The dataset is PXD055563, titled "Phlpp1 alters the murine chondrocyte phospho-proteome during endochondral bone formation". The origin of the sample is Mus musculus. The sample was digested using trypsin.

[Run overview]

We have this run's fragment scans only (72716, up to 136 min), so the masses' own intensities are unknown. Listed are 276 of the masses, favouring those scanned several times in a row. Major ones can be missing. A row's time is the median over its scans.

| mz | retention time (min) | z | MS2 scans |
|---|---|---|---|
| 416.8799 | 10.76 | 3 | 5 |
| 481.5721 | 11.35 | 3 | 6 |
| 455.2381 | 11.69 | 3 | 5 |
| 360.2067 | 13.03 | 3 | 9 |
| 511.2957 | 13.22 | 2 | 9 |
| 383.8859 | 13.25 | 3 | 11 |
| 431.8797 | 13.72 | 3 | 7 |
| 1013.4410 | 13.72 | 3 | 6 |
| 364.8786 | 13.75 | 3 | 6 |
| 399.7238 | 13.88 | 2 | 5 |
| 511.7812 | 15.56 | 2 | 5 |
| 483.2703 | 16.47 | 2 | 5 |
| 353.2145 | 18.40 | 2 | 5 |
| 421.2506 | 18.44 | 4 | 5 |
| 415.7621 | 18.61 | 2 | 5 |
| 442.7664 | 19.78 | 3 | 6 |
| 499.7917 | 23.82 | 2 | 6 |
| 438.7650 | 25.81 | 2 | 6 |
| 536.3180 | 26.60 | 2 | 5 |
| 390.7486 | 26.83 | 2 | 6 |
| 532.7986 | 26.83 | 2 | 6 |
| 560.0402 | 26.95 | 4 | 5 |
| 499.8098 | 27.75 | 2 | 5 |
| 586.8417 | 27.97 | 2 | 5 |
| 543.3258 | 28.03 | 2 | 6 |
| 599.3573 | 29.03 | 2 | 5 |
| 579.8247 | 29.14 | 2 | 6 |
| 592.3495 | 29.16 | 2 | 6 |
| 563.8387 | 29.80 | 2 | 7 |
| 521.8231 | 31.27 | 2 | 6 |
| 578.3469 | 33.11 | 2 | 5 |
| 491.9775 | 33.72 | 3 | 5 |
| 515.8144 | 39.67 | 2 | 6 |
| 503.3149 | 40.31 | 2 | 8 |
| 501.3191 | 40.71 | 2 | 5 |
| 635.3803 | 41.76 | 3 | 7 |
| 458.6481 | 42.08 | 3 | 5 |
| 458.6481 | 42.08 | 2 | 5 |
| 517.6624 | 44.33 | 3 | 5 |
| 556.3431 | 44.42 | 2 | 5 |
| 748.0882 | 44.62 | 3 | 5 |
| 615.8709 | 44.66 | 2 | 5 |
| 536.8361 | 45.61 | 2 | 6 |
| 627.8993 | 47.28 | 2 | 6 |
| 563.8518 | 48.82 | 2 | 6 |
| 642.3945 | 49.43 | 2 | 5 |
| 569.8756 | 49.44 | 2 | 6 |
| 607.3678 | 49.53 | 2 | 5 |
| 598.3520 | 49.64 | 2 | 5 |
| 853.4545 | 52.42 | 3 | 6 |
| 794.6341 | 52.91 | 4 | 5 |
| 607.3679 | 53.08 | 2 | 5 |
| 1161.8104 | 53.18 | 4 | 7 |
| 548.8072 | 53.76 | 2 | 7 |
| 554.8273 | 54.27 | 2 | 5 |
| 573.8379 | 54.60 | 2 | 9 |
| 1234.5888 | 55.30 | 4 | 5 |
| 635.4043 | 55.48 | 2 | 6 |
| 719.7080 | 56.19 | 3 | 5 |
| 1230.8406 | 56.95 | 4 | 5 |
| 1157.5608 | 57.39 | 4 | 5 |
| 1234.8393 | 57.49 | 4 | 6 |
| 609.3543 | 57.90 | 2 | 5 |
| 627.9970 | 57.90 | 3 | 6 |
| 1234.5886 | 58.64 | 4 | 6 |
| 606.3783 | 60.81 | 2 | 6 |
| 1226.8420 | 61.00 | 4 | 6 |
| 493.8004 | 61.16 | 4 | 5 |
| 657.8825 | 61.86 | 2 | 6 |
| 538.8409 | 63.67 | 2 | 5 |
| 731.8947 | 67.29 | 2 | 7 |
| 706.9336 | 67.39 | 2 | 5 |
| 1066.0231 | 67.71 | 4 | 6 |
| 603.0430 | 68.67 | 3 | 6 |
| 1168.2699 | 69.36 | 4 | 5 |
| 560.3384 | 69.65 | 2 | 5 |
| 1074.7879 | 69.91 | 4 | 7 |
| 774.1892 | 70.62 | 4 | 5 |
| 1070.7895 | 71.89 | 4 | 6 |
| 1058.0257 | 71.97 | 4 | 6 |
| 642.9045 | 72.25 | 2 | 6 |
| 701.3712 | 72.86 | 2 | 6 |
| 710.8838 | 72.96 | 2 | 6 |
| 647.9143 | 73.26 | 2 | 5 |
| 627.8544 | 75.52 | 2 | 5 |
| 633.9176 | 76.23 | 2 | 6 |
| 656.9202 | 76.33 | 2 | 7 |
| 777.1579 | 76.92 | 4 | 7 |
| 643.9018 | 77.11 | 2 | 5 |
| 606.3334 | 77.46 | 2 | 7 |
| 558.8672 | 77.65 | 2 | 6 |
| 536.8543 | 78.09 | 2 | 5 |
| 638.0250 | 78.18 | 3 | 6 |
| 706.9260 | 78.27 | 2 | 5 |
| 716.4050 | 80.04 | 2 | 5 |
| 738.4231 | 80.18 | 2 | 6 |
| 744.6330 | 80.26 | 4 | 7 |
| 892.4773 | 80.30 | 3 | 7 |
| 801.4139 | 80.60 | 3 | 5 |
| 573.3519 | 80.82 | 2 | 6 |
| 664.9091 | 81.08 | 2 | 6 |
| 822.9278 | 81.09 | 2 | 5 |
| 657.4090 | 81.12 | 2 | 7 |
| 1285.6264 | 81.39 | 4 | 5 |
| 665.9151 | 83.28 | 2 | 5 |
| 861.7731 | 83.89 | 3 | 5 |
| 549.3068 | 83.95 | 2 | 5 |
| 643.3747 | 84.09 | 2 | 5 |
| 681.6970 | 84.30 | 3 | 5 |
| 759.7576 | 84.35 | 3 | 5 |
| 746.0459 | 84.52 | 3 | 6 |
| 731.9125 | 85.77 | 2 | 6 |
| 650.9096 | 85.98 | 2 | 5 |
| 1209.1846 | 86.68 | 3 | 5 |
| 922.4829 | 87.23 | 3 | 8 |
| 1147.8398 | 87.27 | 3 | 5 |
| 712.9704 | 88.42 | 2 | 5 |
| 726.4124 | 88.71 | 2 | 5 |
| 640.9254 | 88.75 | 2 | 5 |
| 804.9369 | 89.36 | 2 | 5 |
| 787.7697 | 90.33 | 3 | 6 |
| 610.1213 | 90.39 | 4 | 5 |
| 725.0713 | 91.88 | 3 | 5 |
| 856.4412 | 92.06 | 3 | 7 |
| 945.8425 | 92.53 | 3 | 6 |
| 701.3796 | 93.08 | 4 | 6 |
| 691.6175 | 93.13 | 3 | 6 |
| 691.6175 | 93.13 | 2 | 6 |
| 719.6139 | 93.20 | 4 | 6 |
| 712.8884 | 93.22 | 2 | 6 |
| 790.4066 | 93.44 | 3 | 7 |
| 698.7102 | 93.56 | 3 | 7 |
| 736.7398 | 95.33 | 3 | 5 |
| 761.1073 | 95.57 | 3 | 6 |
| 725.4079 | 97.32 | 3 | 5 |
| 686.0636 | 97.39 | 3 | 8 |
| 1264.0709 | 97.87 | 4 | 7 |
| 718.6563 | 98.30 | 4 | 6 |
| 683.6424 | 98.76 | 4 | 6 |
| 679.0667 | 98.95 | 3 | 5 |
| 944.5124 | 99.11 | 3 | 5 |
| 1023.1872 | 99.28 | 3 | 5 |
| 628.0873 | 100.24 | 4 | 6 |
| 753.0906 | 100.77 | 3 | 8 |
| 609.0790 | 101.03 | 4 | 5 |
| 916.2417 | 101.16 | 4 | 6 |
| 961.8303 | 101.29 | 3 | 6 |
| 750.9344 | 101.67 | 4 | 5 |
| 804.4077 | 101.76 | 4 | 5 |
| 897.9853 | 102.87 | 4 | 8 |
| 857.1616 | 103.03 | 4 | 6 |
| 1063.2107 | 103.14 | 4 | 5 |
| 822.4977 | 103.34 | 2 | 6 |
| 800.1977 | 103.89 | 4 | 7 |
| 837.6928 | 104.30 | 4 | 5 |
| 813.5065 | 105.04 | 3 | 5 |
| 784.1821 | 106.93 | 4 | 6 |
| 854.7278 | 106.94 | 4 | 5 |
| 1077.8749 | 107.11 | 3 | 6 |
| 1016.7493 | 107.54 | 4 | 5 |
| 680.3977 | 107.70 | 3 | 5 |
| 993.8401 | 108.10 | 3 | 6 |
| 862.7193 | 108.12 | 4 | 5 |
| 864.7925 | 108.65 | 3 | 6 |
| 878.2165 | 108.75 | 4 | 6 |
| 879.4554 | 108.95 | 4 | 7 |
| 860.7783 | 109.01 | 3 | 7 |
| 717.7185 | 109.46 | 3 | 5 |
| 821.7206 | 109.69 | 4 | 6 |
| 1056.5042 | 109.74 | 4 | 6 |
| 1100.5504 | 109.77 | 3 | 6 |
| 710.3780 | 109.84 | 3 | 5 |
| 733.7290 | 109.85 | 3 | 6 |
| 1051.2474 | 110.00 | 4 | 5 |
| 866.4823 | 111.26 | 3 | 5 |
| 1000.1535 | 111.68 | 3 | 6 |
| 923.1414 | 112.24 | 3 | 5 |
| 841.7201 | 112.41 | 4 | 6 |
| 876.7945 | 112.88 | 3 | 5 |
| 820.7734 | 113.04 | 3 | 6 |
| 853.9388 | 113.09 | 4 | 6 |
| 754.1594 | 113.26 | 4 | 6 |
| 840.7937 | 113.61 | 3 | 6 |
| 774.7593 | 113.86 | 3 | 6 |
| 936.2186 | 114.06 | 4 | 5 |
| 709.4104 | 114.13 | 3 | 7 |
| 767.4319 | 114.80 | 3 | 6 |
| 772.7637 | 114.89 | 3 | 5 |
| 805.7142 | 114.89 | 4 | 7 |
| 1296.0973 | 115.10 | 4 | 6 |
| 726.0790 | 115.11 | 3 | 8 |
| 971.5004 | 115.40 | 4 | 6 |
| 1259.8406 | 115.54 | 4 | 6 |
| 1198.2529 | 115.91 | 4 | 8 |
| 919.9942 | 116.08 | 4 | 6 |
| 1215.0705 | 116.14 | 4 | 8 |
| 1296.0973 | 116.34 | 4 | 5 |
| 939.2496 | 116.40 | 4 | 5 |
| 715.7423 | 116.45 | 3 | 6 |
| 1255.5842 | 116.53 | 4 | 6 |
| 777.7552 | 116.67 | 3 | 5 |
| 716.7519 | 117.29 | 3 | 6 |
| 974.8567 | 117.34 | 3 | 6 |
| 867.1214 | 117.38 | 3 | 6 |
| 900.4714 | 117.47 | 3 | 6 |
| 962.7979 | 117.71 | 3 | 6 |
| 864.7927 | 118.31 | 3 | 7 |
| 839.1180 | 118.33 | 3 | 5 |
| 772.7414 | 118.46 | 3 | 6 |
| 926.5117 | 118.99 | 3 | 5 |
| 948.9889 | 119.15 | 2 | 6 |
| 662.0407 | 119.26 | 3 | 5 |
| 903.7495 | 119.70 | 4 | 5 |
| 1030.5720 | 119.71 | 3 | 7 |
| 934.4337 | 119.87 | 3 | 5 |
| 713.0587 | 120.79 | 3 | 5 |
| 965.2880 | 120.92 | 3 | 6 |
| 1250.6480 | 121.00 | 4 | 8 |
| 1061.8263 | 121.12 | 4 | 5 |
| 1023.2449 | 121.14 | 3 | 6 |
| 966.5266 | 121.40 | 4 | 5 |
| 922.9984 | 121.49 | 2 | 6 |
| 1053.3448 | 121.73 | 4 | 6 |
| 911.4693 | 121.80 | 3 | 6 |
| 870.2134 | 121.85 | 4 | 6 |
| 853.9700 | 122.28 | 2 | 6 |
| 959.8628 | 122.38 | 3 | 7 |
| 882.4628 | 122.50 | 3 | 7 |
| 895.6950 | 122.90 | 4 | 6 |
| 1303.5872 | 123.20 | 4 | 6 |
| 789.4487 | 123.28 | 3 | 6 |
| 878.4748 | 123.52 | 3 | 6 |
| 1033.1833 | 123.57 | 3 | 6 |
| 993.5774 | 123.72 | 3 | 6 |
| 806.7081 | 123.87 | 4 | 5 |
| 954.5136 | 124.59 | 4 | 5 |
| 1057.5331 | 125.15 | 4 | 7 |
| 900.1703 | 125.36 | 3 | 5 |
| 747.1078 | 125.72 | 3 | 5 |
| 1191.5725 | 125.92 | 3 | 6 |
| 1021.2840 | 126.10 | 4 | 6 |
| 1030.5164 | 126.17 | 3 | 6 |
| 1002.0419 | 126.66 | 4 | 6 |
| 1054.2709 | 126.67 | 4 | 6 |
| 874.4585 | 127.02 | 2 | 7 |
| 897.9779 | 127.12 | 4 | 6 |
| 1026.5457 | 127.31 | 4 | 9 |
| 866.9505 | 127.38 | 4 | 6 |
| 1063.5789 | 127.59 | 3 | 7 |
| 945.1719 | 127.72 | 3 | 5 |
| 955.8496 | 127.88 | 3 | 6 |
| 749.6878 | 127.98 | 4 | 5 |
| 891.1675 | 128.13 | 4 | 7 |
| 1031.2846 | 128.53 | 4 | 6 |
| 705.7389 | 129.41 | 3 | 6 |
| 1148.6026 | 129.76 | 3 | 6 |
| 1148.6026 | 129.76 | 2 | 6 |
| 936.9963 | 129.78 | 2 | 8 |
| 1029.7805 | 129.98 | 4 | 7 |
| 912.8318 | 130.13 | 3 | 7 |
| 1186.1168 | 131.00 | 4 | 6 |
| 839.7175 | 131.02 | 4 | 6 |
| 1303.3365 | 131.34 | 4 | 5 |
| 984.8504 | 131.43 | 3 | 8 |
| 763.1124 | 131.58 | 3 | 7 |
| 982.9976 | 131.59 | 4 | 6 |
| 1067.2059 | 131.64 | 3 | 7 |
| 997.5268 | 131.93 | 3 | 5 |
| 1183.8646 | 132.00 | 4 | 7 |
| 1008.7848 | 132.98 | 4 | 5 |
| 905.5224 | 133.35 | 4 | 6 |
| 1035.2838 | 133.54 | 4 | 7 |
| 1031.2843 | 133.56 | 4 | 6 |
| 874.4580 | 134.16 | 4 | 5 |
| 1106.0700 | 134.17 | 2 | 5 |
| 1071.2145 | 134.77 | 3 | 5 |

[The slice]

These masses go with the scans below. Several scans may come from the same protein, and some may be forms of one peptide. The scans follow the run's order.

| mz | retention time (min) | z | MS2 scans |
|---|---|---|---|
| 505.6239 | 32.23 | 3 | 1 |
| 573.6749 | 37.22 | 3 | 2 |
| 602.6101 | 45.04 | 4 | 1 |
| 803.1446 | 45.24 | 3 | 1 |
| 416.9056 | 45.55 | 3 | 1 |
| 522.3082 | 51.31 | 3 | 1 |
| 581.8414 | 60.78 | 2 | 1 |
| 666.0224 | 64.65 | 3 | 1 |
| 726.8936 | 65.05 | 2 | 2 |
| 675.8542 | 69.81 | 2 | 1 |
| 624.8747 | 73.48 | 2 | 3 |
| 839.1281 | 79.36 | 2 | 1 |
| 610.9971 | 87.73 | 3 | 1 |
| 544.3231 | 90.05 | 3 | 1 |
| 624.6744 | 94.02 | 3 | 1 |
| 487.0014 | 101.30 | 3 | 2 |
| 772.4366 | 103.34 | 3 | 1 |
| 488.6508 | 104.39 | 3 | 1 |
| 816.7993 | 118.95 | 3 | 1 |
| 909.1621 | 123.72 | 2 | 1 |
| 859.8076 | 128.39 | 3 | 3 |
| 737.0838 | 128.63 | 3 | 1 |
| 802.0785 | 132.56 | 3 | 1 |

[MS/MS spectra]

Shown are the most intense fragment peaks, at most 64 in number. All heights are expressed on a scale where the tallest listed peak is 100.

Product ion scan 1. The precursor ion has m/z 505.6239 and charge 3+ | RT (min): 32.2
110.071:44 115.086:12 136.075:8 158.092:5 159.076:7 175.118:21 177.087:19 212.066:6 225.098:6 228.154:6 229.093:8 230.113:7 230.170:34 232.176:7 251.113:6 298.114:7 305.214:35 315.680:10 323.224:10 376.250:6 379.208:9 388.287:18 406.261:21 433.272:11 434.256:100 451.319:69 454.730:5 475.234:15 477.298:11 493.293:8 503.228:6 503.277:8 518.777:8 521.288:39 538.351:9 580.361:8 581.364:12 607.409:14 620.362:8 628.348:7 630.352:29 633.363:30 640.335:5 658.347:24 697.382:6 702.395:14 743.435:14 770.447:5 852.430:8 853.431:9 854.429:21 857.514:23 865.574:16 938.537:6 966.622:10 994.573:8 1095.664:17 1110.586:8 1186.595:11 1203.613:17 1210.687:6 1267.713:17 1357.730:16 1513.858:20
Interpretation: (tmtpro)-ESHPH(ox)GVK(tmtpro) - 45%; else (tmtpro)-ESHP(ox)HGVK(tmtpro) - 25%
The peaks do not settle the modification site.
Fragment ions for the leading candidate: 434.26 -> b1 | 451.32 -> y1 | 110.07 -> H immonium | 521.29 -> b2 | 305.21 -> cleaved tag | 630.35 -> a3 | 658.35 -> b3 | 857.51 -> y5 | 406.26 -> a1 | 743.44 -> y4-NH3 | 607.41 -> y3 | 994.57 -> y6 | 493.29 -> a2 | 503.28 -> b2-H2O | 251.11 -> internal PH(ox) | 225.10 -> internal SH | 640.34 -> b3-H2O | 454.73 -> b5 2+

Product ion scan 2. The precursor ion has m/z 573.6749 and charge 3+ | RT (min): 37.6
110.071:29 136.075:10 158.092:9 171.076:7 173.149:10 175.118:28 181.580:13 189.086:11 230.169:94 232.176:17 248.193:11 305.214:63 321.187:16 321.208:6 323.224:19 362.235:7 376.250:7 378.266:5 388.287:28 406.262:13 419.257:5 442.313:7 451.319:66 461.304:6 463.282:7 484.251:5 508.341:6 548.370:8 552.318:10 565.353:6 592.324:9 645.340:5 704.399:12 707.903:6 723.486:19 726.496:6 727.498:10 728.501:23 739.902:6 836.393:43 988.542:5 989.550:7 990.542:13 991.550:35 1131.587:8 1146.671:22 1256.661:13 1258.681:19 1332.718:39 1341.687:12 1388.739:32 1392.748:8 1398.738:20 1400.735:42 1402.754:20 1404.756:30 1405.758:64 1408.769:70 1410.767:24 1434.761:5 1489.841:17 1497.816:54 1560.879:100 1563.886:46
Interpretation: (tmtpro)-TGEEDK(tmtpro)K(tmtpro) - 60%
Fragment ions: 451.32 -> y1 | 305.21 -> cleaved tag | 836.39 -> b5 | 406.26 -> b1 | 592.32 -> b3 | 463.28 -> b2 | 442.31 -> y2 2+ | 378.27 -> a1

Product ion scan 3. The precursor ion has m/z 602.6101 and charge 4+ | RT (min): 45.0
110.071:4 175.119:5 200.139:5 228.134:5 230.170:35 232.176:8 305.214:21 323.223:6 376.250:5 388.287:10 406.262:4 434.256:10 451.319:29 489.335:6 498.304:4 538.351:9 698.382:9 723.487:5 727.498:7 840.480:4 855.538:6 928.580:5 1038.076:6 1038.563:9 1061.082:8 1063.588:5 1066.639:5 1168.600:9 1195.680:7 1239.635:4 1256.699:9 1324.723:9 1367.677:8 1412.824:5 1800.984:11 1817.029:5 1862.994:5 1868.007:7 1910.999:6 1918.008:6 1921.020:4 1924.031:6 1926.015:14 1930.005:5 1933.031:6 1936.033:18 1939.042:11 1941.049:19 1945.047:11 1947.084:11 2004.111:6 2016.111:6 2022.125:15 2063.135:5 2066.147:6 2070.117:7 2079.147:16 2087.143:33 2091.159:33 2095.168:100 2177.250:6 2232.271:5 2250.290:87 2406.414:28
Interpretation: (tmtpro)-EK(tmtpro)EAEEAEK(tmtpro)K(tmtpro) - 90%
Fragment ions: 451.32 -> y1 | 305.21 -> cleaved tag | 434.26 -> b1 | 698.38 -> b7 2+ | 1324.72 -> b6 | 1195.68 -> b5 | 1412.82 -> y7 | 1066.64 -> b4 | 498.30 -> b3 2+ | 406.26 -> a1

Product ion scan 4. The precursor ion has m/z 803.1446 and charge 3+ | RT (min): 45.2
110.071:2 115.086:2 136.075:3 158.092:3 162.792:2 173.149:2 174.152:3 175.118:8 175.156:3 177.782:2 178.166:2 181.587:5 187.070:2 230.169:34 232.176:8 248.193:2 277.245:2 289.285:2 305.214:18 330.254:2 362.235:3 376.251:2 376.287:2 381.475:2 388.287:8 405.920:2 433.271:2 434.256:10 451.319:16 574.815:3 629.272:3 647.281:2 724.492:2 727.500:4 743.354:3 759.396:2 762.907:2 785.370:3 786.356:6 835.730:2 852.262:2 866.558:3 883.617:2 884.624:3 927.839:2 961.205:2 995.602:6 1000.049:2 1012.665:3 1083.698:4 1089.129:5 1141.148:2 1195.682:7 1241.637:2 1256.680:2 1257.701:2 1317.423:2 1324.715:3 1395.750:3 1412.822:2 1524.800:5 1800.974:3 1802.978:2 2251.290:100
Same neutral mass as scan 3, at another charge and at about the same time. Recurring here: scan 3's b1, b5, b6, y1 and y7.
Interpretation: (tmtpro)-EK(tmtpro)EAEEAEK(tmtpro)K(tmtpro) - 99%
Fragment ions: 305.21 -> cleaved tag | 451.32 -> y1 | 434.26 -> b1 | 1195.68 -> b5 | 995.60 -> b3 | 1524.80 -> b8 | 1083.70 -> y4 | 1324.72 -> b6 | 1395.75 -> b7 | 866.56 -> b2 | 1012.67 -> y3 | 762.91 -> b8 2+ | 883.62 -> y2 | 1412.82 -> y7

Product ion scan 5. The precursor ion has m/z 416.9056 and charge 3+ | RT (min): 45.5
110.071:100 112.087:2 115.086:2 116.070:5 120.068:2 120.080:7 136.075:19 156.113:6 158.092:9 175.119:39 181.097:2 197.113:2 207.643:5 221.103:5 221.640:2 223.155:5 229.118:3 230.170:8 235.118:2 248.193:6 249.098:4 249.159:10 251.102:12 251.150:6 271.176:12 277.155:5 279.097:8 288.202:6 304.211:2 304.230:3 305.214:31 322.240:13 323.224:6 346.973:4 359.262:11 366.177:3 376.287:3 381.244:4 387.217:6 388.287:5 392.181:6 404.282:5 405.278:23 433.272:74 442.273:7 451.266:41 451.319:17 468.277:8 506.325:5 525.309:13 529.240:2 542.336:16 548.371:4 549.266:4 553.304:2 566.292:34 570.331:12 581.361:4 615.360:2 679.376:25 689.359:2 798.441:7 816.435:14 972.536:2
Interpretation: (tmtpro)-QHLDYIR - 99%
Fragment ions: 110.07 -> H immonium | 433.27 -> b1 | 451.27 -> y3 | 175.12 -> y1 | 566.29 -> y4 | 305.21 -> cleaved tag | 679.38 -> y5 | 405.28 -> a1 | 136.08 -> Y immonium | 542.34 -> a2 | 816.44 -> y6 | 271.18 -> y2-NH3 | 570.33 -> b2 | 251.10 -> internal DY-CO | 158.09 -> y1-NH3 | 279.10 -> internal DY | 798.44 -> b4 | 288.20 -> y2 | 251.15 -> internal HL | 392.18 -> internal LDY | 277.16 -> b2-NH3 2+ | 223.16 -> internal HL-CO | 549.27 -> y4-NH3 | 229.12 -> internal LD | 366.18 -> internal HLD | 112.09 -> R-NH3 immonium | 553.30 -> b2-NH3 | 529.24 -> internal HLDY

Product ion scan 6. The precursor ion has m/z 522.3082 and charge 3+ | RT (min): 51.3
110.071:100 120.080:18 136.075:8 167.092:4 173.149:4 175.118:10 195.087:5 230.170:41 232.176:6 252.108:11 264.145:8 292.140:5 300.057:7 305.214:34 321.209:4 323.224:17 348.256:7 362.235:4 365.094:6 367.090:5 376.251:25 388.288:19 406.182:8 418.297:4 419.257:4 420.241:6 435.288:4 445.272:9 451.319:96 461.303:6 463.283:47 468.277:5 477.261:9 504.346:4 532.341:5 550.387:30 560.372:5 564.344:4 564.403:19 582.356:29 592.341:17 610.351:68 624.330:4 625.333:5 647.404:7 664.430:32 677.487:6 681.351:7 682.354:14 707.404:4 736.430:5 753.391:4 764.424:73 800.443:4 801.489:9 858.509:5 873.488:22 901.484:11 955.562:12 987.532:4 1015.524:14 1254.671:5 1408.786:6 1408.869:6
Interpretation: (tmtpro)-ASFPGHNVK(tmtpro) - 99%
Fragment ions: 110.07 -> H immonium | 451.32 -> y1 | 764.42 -> b5 | 610.35 -> b3 | 463.28 -> b2 | 305.21 -> cleaved tag | 664.43 -> y3 | 550.39 -> y2 | 582.36 -> a3 | 376.25 -> b1 | 873.49 -> a6 | 120.08 -> F immonium | 592.34 -> b3-H2O | 1015.52 -> b7 | 955.56 -> y6 | 901.48 -> b6 | 252.11 -> internal HN | 445.27 -> b2-H2O | 801.49 -> y4 | 406.18 -> internal PGHN | 647.40 -> y3-NH3 | 348.26 -> a1 | 736.43 -> a5 | 858.51 -> y5 | 195.09 -> internal GH | 292.14 -> internal PGH | 167.09 -> internal GH-CO | 707.40 -> b4 | 435.29 -> a2 | 987.53 -> a7

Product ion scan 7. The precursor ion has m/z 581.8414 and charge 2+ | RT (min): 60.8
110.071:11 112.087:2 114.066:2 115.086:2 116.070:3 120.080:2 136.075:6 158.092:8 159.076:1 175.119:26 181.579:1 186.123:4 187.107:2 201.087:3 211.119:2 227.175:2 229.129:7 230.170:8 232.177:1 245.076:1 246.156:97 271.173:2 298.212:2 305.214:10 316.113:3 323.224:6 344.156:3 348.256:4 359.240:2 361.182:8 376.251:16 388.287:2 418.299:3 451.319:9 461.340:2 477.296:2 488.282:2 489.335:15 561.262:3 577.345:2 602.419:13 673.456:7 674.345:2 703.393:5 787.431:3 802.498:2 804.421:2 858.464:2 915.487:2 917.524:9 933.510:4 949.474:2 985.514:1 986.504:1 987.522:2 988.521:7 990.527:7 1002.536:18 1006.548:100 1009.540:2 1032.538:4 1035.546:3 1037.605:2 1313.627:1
Interpretation: (tmtpro)-ALLAEDAR - 99%
Fragment ions: 246.16 -> y2 | 175.12 -> y1 | 376.25 -> b1 | 489.34 -> b2 | 602.42 -> b3 | 305.21 -> cleaved tag | 917.52 -> b6 | 158.09 -> y1-NH3 | 361.18 -> y3 | 229.13 -> y2-NH3 | 673.46 -> b4 | 348.26 -> a1 | 344.16 -> y3-NH3 | 316.11 -> internal AED | 561.26 -> y5 | 787.43 -> y7 | 201.09 -> internal AE | 802.50 -> b5 | 674.35 -> y6 | 227.18 -> internal LL | 461.34 -> a2 | 112.09 -> R-NH3 immonium | 298.21 -> internal LLA | 245.08 -> internal ED

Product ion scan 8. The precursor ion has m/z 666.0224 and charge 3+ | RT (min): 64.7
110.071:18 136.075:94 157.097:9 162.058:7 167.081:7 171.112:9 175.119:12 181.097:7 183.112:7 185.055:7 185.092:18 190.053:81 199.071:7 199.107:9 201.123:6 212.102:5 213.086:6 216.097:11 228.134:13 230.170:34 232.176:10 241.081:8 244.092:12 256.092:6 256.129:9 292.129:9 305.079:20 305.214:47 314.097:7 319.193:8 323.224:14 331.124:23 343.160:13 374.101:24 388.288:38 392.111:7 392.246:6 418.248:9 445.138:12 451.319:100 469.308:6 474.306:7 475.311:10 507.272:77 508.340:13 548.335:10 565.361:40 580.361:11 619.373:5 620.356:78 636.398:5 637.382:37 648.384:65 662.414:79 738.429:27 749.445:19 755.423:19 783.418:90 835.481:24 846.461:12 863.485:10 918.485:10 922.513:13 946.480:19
Interpretation: (tmtpro)-SDIYYQSPTGEK(tmtpro) - 99%
Fragment ions: 451.32 -> y1 | 136.08 -> Y immonium | 783.42 -> b4 | 620.36 -> b3 | 507.27 -> b2 | 305.21 -> cleaved tag | 637.38 -> y3 | 738.43 -> y4 | 835.48 -> y5 | 946.48 -> b5 | 755.42 -> a4 | 185.09 -> internal SP | 343.16 -> internal SPTG | 922.51 -> y6 | 580.36 -> y2 | 216.10 -> internal QS | 918.49 -> a5 | 256.13 -> internal PTG | 171.11 -> internal PT-CO | 418.25 -> y5 2+ | 199.11 -> internal PT | 292.13 -> internal YQ | 157.10 -> internal SP-CO | 319.19 -> y3 2+ | 167.08 -> internal SP-H2O | 181.10 -> internal PT-H2O | 392.25 -> b1 | 619.37 -> y3-H2O

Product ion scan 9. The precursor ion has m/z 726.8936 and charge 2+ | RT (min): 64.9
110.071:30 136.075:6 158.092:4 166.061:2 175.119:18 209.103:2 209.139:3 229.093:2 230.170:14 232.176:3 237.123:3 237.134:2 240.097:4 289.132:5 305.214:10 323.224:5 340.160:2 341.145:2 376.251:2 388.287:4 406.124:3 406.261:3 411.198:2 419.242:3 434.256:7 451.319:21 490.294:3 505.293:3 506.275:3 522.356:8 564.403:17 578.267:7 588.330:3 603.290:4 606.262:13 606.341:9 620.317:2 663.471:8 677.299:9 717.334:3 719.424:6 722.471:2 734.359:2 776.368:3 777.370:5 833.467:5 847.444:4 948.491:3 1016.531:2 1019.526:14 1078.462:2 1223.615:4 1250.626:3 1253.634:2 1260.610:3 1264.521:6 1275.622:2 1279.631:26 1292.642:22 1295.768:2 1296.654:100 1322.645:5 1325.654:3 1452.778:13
Interpretation: (tmtpro)-EATLNNSLMR - 99%
Fragment ions: 175.12 -> y1 | 1019.53 -> y9 | 1452.78 -> parent | 305.21 -> cleaved tag | 606.34 -> b3 | 434.26 -> b1 | 719.42 -> b4 | 833.47 -> b5 | 289.13 -> y2-NH3 | 603.29 -> y5-NH3 | 158.09 -> y1-NH3 | 847.44 -> y7 | 419.24 -> y3 | 505.29 -> b2 | 717.33 -> y6-NH3 | 506.28 -> y4 | 948.49 -> y8 | 406.26 -> a1 | 588.33 -> b3-H2O | 620.32 -> y5 | 734.36 -> y6 | 1016.53 -> b7-H2O

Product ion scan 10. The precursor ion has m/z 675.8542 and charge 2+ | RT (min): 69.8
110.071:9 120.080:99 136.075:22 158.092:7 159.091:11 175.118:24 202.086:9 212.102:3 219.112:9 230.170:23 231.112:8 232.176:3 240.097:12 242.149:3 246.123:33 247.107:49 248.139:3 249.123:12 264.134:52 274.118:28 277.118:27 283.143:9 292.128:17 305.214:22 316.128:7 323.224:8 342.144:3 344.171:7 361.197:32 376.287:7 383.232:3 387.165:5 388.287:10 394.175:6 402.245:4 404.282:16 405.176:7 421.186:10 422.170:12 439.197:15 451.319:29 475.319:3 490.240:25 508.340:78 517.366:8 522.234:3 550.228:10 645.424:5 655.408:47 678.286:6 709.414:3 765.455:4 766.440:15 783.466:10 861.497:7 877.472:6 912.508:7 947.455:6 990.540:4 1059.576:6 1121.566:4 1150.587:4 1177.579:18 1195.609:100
Interpretation: QYFEQFGK(tmtpro) - 99%
Fragment ions: 120.08 -> F immonium | 508.34 -> y2 | 264.13 -> a2 | 655.41 -> y3 | 451.32 -> y1 | 274.12 -> b2-H2O | 277.12 -> internal FE | 305.21 -> cleaved tag | 136.08 -> Y immonium | 292.13 -> b2 | 439.20 -> b3 | 766.44 -> y4-NH3 | 422.17 -> b3-NH3 | 249.12 -> internal FE-CO | 421.19 -> b3-H2O | 783.47 -> y4 | 550.23 -> b4-H2O | 405.18 -> internal FEQ | 912.51 -> y5 | 1059.58 -> y6 | 678.29 -> b5-H2O | 387.17 -> internal FEQ-H2O | 765.46 -> y4-H2O

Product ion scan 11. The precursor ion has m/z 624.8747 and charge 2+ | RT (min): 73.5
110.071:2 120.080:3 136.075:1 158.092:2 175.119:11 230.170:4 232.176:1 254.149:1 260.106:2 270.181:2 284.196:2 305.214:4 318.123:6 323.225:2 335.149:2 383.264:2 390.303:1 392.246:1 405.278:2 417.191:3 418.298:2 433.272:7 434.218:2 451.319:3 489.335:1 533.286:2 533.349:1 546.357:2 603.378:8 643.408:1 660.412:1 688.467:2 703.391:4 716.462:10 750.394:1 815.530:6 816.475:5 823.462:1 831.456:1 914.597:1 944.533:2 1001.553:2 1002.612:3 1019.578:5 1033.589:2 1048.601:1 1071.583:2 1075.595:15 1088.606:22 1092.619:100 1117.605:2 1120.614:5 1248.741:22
Interpretation: (tmtpro)-QLGLVVC(cam)R - 99%
Fragment ions: 1248.74 -> parent | 175.12 -> y1 | 716.46 -> b4 | 603.38 -> b3 | 433.27 -> b1 | 815.53 -> b5 | 318.12 -> y2-NH3 | 816.48 -> y7 | 703.39 -> y6 | 305.21 -> cleaved tag | 417.19 -> y3-NH3 | 158.09 -> y1-NH3 | 335.15 -> y2 | 688.47 -> a4 | 434.22 -> y3 | 284.20 -> internal LGL | 405.28 -> a1 | 546.36 -> b2 | 383.26 -> internal LGLV | 270.18 -> internal GLV | 533.29 -> y4 | 914.60 -> b6

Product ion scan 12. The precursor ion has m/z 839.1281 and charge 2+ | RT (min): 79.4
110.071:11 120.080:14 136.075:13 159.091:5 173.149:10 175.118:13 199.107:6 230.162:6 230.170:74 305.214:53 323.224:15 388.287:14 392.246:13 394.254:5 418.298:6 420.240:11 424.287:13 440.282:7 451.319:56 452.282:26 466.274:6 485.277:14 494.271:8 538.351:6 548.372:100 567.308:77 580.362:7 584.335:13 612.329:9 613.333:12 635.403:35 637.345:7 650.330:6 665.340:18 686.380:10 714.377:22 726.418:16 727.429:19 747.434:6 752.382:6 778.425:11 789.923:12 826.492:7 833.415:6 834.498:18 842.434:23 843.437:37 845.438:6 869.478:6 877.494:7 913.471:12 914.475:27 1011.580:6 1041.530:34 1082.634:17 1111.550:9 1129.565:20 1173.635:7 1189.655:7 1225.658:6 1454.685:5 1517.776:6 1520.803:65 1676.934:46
Interpretation: no confident match

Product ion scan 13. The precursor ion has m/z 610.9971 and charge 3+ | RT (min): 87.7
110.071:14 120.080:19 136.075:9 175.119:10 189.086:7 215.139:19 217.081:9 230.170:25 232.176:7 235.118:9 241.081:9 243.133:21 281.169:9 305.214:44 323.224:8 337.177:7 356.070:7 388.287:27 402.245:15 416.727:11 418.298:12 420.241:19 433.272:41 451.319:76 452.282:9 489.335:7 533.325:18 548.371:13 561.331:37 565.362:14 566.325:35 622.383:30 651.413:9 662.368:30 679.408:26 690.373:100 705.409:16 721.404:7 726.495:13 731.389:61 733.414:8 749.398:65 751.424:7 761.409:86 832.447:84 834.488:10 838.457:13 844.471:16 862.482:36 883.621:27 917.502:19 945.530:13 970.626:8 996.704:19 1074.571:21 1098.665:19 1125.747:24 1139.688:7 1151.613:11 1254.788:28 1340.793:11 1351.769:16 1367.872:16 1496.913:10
Interpretation: (tmtpro)-DIESLMSEGNK(tmtpro) - 99%
Fragment ions: 451.32 -> y1 | 749.40 -> b4 | 731.39 -> b4-H2O | 305.21 -> cleaved tag | 862.48 -> b5 | 662.37 -> b3 | 622.38 -> y3 | 420.24 -> b1 | 533.33 -> b2 | 844.47 -> b5-H2O | 565.36 -> y2 | 838.46 -> y5 | 1151.61 -> y8-H2O | 834.49 -> a5 | 733.41 -> y4-H2O | 751.42 -> y4 | 721.40 -> a4

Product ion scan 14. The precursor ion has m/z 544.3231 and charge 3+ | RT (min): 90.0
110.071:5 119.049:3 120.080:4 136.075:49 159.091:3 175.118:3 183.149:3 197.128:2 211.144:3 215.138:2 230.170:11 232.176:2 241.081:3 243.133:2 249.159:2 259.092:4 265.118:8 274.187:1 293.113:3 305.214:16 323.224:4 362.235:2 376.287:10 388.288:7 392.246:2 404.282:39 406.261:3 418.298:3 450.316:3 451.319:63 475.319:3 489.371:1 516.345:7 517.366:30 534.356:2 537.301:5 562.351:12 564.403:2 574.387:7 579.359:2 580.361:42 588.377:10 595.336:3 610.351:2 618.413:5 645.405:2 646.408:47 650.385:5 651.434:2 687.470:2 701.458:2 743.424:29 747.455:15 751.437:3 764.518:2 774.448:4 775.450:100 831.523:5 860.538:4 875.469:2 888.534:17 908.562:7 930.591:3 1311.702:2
Interpretation: (tmtpro)-VIEEIYEK(tmtpro) - 99%
Fragment ions: 775.45 -> b4 | 451.32 -> y1 | 136.08 -> Y immonium | 646.41 -> b3 | 580.36 -> y2 | 404.28 -> b1 | 517.37 -> b2 | 743.42 -> y3 | 888.53 -> b5 | 305.21 -> cleaved tag | 747.46 -> a4 | 562.35 -> y2-H2O | 376.29 -> a1 | 265.12 -> internal YE-CO | 618.41 -> a3 | 860.54 -> a5 | 259.09 -> internal EE | 241.08 -> internal EE-H2O | 293.11 -> internal YE | 215.14 -> internal IE-CO | 243.13 -> internal IE | 489.37 -> a2

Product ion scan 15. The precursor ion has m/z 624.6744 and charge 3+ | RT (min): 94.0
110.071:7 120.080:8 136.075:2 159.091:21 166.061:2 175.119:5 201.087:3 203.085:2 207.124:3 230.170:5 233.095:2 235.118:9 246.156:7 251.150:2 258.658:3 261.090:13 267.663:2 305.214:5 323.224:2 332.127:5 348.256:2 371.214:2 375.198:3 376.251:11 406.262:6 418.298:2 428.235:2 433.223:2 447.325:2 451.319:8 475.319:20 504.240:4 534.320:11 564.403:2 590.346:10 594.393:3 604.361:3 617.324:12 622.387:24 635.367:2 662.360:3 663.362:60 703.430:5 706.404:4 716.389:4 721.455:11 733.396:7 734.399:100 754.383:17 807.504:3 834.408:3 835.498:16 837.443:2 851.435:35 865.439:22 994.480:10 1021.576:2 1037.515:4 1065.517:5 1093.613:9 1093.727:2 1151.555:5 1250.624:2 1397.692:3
Interpretation: (tmtpro)-AVFVNWPHLEEAR - 99%
Fragment ions: 851.44 -> y7 | 622.39 -> b3 | 159.09 -> W immonium | 475.32 -> b2 | 754.38 -> y6 | 835.50 -> b5 | 617.32 -> y5 | 721.46 -> b4 | 376.25 -> b1 | 120.08 -> F immonium | 246.16 -> y2 | 110.07 -> H immonium | 1151.56 -> y9 | 175.12 -> y1 | 305.21 -> cleaved tag | 1037.52 -> y8 | 504.24 -> y4 | 594.39 -> a3 | 834.41 -> y7-NH3 | 1397.69 -> y11 | 375.20 -> y3 | 807.50 -> a5 | 447.33 -> a2 | 348.26 -> a1 | 1250.62 -> y10 | 1021.58 -> b6

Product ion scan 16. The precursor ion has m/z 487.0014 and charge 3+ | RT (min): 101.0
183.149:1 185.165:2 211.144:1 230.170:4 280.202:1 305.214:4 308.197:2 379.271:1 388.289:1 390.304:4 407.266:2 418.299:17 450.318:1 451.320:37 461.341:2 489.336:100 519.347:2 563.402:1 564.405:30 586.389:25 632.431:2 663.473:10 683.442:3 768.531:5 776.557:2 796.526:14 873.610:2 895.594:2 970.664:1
Interpretation: (tmtpro)-LAPPLVIK(tmtpro) - 99%
Fragment ions: 489.34 -> b2 | 451.32 -> y1 | 564.41 -> y2 | 586.39 -> b3 | 418.30 -> b1 | 796.53 -> b5 | 663.47 -> y3 | 768.53 -> a5 | 390.30 -> a1 | 305.21 -> cleaved tag | 683.44 -> b4 | 461.34 -> a2 | 308.20 -> internal PPL | 776.56 -> y4 | 895.59 -> b6 | 407.27 -> internal PPLV | 873.61 -> y5 | 183.15 -> internal PL-CO | 211.14 -> internal PL | 970.66 -> y6

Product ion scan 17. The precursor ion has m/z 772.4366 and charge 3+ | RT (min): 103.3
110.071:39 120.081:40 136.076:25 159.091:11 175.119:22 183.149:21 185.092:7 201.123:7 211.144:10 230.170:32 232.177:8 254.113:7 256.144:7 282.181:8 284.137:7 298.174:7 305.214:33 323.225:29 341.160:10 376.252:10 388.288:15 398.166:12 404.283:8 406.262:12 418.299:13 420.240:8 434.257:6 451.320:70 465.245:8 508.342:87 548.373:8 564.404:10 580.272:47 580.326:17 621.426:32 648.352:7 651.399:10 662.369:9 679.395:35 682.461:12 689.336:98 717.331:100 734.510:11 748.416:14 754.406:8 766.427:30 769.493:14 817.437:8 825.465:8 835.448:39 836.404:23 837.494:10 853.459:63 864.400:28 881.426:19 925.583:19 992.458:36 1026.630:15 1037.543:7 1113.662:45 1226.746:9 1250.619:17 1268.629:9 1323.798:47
Interpretation: (tmtpro)-TSSVSSPSSGSLAELLGK(tmtpro) - 99%
Fragment ions: 508.34 -> y2 | 451.32 -> y1 | 853.46 -> b6 | 835.45 -> b6-H2O | 679.40 -> b4 | 305.21 -> cleaved tag | 621.43 -> y3 | 766.43 -> b5 | 580.33 -> b3 | 1250.62 -> b11-H2O | 748.42 -> b5-H2O | 406.26 -> b1 | 734.51 -> y4 | 651.40 -> a4 | 1268.63 -> b11 | 825.47 -> a6 | 1037.54 -> b8

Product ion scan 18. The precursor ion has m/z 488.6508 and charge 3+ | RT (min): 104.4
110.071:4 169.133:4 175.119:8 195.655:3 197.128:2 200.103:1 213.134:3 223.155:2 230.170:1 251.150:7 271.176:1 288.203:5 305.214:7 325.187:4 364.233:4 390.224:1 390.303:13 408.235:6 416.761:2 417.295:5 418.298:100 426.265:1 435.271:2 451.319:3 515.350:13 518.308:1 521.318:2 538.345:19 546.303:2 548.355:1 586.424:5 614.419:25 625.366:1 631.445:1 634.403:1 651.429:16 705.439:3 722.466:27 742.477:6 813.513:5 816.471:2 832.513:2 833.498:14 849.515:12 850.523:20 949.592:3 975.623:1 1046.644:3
Interpretation: (tmtpro)-IPVQALLHLR - 99%
Fragment ions: 418.30 -> b1 | 722.47 -> y6 | 614.42 -> b3 | 850.52 -> y7 | 538.35 -> y4 | 651.43 -> y5 | 833.50 -> y7-NH3 | 515.35 -> b2 | 390.30 -> a1 | 175.12 -> y1 | 305.21 -> cleaved tag | 251.15 -> internal LH | 408.24 -> y3-NH3 | 742.48 -> b4 | 586.42 -> a3 | 288.20 -> y2 | 813.51 -> b5 | 110.07 -> H immonium | 364.23 -> internal LLH | 325.19 -> internal PVQ | 169.13 -> internal PV-CO | 1046.64 -> y9 | 213.13 -> y3 2+ | 949.59 -> y8 | 705.44 -> y6-NH3 | 223.16 -> internal LH-CO | 435.27 -> internal ALLH | 521.32 -> y4-NH3 | 197.13 -> internal PV | 634.40 -> y5-NH3 | 271.18 -> y2-NH3 | 200.10 -> internal QA

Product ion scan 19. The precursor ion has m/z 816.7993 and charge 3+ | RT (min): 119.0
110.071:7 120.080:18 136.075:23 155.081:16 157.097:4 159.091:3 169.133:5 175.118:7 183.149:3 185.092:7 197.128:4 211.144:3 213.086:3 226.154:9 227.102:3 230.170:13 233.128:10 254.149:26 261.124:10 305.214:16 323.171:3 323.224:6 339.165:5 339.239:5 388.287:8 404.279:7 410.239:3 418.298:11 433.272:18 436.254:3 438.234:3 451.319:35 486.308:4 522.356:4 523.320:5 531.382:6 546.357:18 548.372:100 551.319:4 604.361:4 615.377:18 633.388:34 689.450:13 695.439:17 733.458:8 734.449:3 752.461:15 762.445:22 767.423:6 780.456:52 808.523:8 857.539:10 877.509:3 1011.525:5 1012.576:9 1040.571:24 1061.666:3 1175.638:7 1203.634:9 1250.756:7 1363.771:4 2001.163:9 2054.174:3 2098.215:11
Interpretation: (tmtpro)-QLSFPYYPSPGVLFPK(tmtpro) - 99%
Fragment ions: 548.37 -> y2 | 780.46 -> b4 | 451.32 -> y1 | 633.39 -> b3 | 254.15 -> internal PGV | 1040.57 -> b6 | 136.08 -> Y immonium | 762.45 -> b4-H2O | 433.27 -> b1 | 120.08 -> F immonium | 615.38 -> b3-H2O | 546.36 -> b2 | 695.44 -> y3 | 305.21 -> cleaved tag | 155.08 -> internal PG | 752.46 -> a4 | 233.13 -> internal PY-CO | 261.12 -> internal PY | 1203.63 -> b7 | 1012.58 -> a6 | 808.52 -> y4 | 1175.64 -> a7 | 185.09 -> internal PS | 339.17 -> internal PSPG | 157.10 -> internal GV | 551.32 -> internal PSPGVL | 438.23 -> internal PSPGV | 877.51 -> b5 | 1061.67 -> y7

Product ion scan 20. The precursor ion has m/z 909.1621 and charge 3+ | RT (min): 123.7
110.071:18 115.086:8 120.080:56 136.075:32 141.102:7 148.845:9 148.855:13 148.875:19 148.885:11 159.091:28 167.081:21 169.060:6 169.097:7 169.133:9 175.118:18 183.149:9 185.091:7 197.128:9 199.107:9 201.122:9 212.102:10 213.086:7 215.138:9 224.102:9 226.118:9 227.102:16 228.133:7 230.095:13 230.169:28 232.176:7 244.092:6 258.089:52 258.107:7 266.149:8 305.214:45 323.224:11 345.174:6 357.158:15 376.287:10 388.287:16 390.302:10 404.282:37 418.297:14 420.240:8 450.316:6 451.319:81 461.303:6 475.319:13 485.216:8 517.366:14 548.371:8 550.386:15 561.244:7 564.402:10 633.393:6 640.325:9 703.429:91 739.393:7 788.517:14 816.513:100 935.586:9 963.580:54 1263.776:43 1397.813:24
Interpretation: no peptide assigned

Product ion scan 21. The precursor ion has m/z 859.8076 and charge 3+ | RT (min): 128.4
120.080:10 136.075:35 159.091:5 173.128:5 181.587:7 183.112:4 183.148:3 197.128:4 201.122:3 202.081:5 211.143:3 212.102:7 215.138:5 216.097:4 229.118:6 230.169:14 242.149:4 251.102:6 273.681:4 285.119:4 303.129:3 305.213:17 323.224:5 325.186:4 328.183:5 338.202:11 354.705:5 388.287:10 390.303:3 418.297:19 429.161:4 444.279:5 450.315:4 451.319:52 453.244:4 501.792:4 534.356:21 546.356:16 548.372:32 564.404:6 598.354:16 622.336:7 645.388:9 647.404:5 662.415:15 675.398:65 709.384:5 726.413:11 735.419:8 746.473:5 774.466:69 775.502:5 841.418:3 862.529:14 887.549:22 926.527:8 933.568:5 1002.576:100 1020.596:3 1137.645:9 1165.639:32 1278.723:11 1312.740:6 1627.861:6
Interpretation: (tmtpro)-LQEVLDYLTNSASLQM(ox)K(tmtpro) - 99%
Fragment ions: 1002.58 -> b6 | 774.47 -> b4 | 675.40 -> b3 | 451.32 -> y1 | 136.08 -> Y immonium | 1165.64 -> b7 | 887.55 -> b5 | 534.36 -> y2-CH4SO | 418.30 -> b1 | 305.21 -> cleaved tag | 546.36 -> b2 | 598.35 -> y2 | 662.42 -> y3-CH4SO | 862.53 -> y5-CH4SO | 1278.72 -> b8 | 726.41 -> y3 | 1137.65 -> a7 | 926.53 -> y5 | 229.12 -> internal EV | 775.50 -> y4-CH4SO | 328.18 -> internal VLD | 202.08 -> internal NS | 709.38 -> y3-NH3 | 746.47 -> a4 | 647.40 -> a3 | 933.57 -> y6-CH4SO | 173.13 -> internal SL-CO | 215.14 -> internal LT | 197.13 -> internal LT-H2O | 242.15 -> internal LQ | 183.11 -> internal SL-H2O | 216.10 -> internal TN | 285.12 -> internal TNS-H2O | 390.30 -> a1 | 201.12 -> internal SL | 1020.60 -> y7-CH4SO | 303.13 -> internal TNS

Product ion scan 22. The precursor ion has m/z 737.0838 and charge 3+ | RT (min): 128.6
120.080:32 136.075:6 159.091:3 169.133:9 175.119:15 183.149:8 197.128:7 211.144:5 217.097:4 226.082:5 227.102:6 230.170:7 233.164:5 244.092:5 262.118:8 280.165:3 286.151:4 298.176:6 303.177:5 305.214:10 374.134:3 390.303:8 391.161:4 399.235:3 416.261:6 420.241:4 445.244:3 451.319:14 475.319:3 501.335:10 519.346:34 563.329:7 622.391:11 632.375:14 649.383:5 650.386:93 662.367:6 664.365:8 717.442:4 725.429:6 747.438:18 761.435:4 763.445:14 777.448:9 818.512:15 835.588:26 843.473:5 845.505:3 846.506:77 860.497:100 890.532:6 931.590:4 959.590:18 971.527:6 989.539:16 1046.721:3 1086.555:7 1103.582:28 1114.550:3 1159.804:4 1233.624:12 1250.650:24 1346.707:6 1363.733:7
Interpretation: (tmtpro)-ITMPVIFNEPLSFLQR - 99%
Fragment ions: 860.50 -> y7 | 650.39 -> b3 | 846.51 -> b5 | 519.35 -> b2 | 120.08 -> F immonium | 1103.58 -> y9 | 1250.65 -> y10 | 747.44 -> b4 | 959.59 -> b6 | 989.54 -> y8 | 175.12 -> y1 | 818.51 -> a5 | 763.45 -> y6 | 632.38 -> b3-H2O | 1233.62 -> y10-NH3 | 622.39 -> a3 | 501.34 -> b2-H2O | 305.21 -> cleaved tag | 169.13 -> internal PV-CO | 390.30 -> a1 | 262.12 -> internal FN | 183.15 -> internal PL-CO | 1363.73 -> y11 | 197.13 -> internal PV | 563.33 -> y4 | 1086.56 -> y9-NH3 | 1346.71 -> y11-NH3 | 227.10 -> internal EP | 298.18 -> internal PLS | 416.26 -> y3 | 971.53 -> y8-H2O | 843.47 -> y7-NH3 | 244.09 -> internal NE | 303.18 -> y2 | 226.08 -> internal NE-H2O | 211.14 -> internal PL | 391.16 -> internal FNE | 286.15 -> y2-NH3 | 931.59 -> a6 | 399.24 -> y3-NH3 | 445.24 -> internal PLSF | 280.17 -> internal PLS-H2O

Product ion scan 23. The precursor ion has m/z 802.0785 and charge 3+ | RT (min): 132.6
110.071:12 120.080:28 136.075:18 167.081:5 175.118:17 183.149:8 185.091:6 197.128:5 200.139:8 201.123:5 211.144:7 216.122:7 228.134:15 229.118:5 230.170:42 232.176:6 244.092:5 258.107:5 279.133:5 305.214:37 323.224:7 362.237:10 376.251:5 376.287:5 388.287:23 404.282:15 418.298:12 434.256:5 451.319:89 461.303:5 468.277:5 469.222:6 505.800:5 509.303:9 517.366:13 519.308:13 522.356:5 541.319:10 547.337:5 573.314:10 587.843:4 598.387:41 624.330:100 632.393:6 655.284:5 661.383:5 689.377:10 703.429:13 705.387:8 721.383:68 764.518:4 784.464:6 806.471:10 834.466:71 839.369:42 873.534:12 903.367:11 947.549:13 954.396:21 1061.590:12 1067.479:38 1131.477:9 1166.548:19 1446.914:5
Interpretation: (tmtpro)-GFDPLLNLVLDGTM(ox)EYMR - 95%; else (tmtpro)-GFDPLLNLVLDGTMEYM(ox)R - 5%
The peaks do not settle the modification site.
Fragment ions for the leading candidate: 624.33 -> b3 | 834.47 -> b5 | 721.38 -> b4 | 839.37 -> y7-CH4SO | 1067.48 -> y9-CH4SO | 305.21 -> cleaved tag | 120.08 -> F immonium | 954.40 -> y8-CH4SO | 1166.55 -> y10-CH4SO | 136.08 -> Y immonium | 175.12 -> y1 | 947.55 -> b6 | 1061.59 -> b7 | 903.37 -> y7 | 806.47 -> a5 | 362.24 -> b1 | 1131.48 -> y9 | 509.30 -> b2 | 469.22 -> y3

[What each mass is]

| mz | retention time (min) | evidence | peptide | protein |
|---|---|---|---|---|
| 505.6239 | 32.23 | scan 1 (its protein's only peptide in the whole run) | (tmtpro)-ESHPH(ox)GVK(tmtpro) (only a guess) | Smap, if the peptide is right (rests on one peptide) |
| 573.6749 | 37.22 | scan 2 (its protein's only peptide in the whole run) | (tmtpro)-TGEEDK(tmtpro)K(tmtpro) (uncertain) | Smap, if the peptide is right (rests on one peptide) |
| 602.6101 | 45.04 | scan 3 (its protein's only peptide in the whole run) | (tmtpro)-EK(tmtpro)EAEEAEK(tmtpro)K(tmtpro) | Rwdd1 (rests on one peptide) |
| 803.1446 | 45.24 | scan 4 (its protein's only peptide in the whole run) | (tmtpro)-EK(tmtpro)EAEEAEK(tmtpro)K(tmtpro) | Rwdd1 (rests on one peptide) |
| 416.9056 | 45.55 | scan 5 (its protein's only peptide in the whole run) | (tmtpro)-QHLDYIR | L3hypdh (rests on one peptide) |
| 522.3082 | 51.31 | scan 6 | (tmtpro)-ASFPGHNVK(tmtpro) | Aqr |
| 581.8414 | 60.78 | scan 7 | (tmtpro)-ALLAEDAR | Tbrg4 |
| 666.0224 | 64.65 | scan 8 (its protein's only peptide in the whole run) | (tmtpro)-SDIYYQSPTGEK(tmtpro) | Mbd1 (rests on one peptide) |
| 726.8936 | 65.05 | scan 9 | (tmtpro)-EATLNNSLMR | Kif13b |
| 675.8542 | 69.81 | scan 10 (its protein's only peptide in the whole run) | QYFEQFGK(tmtpro) | Msi2 (rests on one peptide) |
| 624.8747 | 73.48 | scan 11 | (tmtpro)-QLGLVVC(cam)R | Lsm7 |
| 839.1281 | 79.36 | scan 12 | unknown | - |
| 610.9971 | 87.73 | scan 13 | (tmtpro)-DIESLMSEGNK(tmtpro) | Kif13b |
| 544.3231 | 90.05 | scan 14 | (tmtpro)-VIEEIYEK(tmtpro) | Aqr |
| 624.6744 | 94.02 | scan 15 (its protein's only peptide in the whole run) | (tmtpro)-AVFVNWPHLEEAR | Xrn1 (rests on one peptide) |
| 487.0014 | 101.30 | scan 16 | (tmtpro)-LAPPLVIK(tmtpro) | Oat |
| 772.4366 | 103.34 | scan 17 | (tmtpro)-TSSVSSPSSGSLAELLGK(tmtpro) | Tbrg4 |
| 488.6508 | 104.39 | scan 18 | (tmtpro)-IPVQALLHLR | Gnl1 |
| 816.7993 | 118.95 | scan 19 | (tmtpro)-QLSFPYYPSPGVLFPK(tmtpro) | Hp1bp3 |
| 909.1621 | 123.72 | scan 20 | unknown | - |
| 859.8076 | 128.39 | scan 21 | (tmtpro)-LQEVLDYLTNSASLQM(ox)K(tmtpro) | Uba3 |
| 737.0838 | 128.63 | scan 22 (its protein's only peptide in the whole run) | (tmtpro)-ITMPVIFNEPLSFLQR | Osbpl1a (rests on one peptide) |
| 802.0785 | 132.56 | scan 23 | (tmtpro)-GFDPLLNLVLDGTM(ox)EYMR (site uncertain) | Lsm7 |

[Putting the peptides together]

- Scans 6 and 14: 2 peptides of RNA helicase aquarius (Aqr, Q8CFQ3). These scans cover residues 45-52 and 726-734 of its 1481 residues.
- Scans 7 and 17: 2 peptides of FAST kinase domain-containing protein 4 (Tbrg4, Q91YM4). These scans cover residues 40-57 and 117-124 of its 630 residues.
- Scans 9 and 13: 2 peptides of Kinesin family member 13B (Kif13b, A0A286YCV9). These scans cover residues 196-206 and 676-685 of its 1847 residues.
- Scans 11 and 23: 2 peptides of U6 snRNA-associated Sm-like protein LSm7 (Lsm7, Q9CQQ8). These scans cover residues 39-56 and 70-77 of its 103 residues.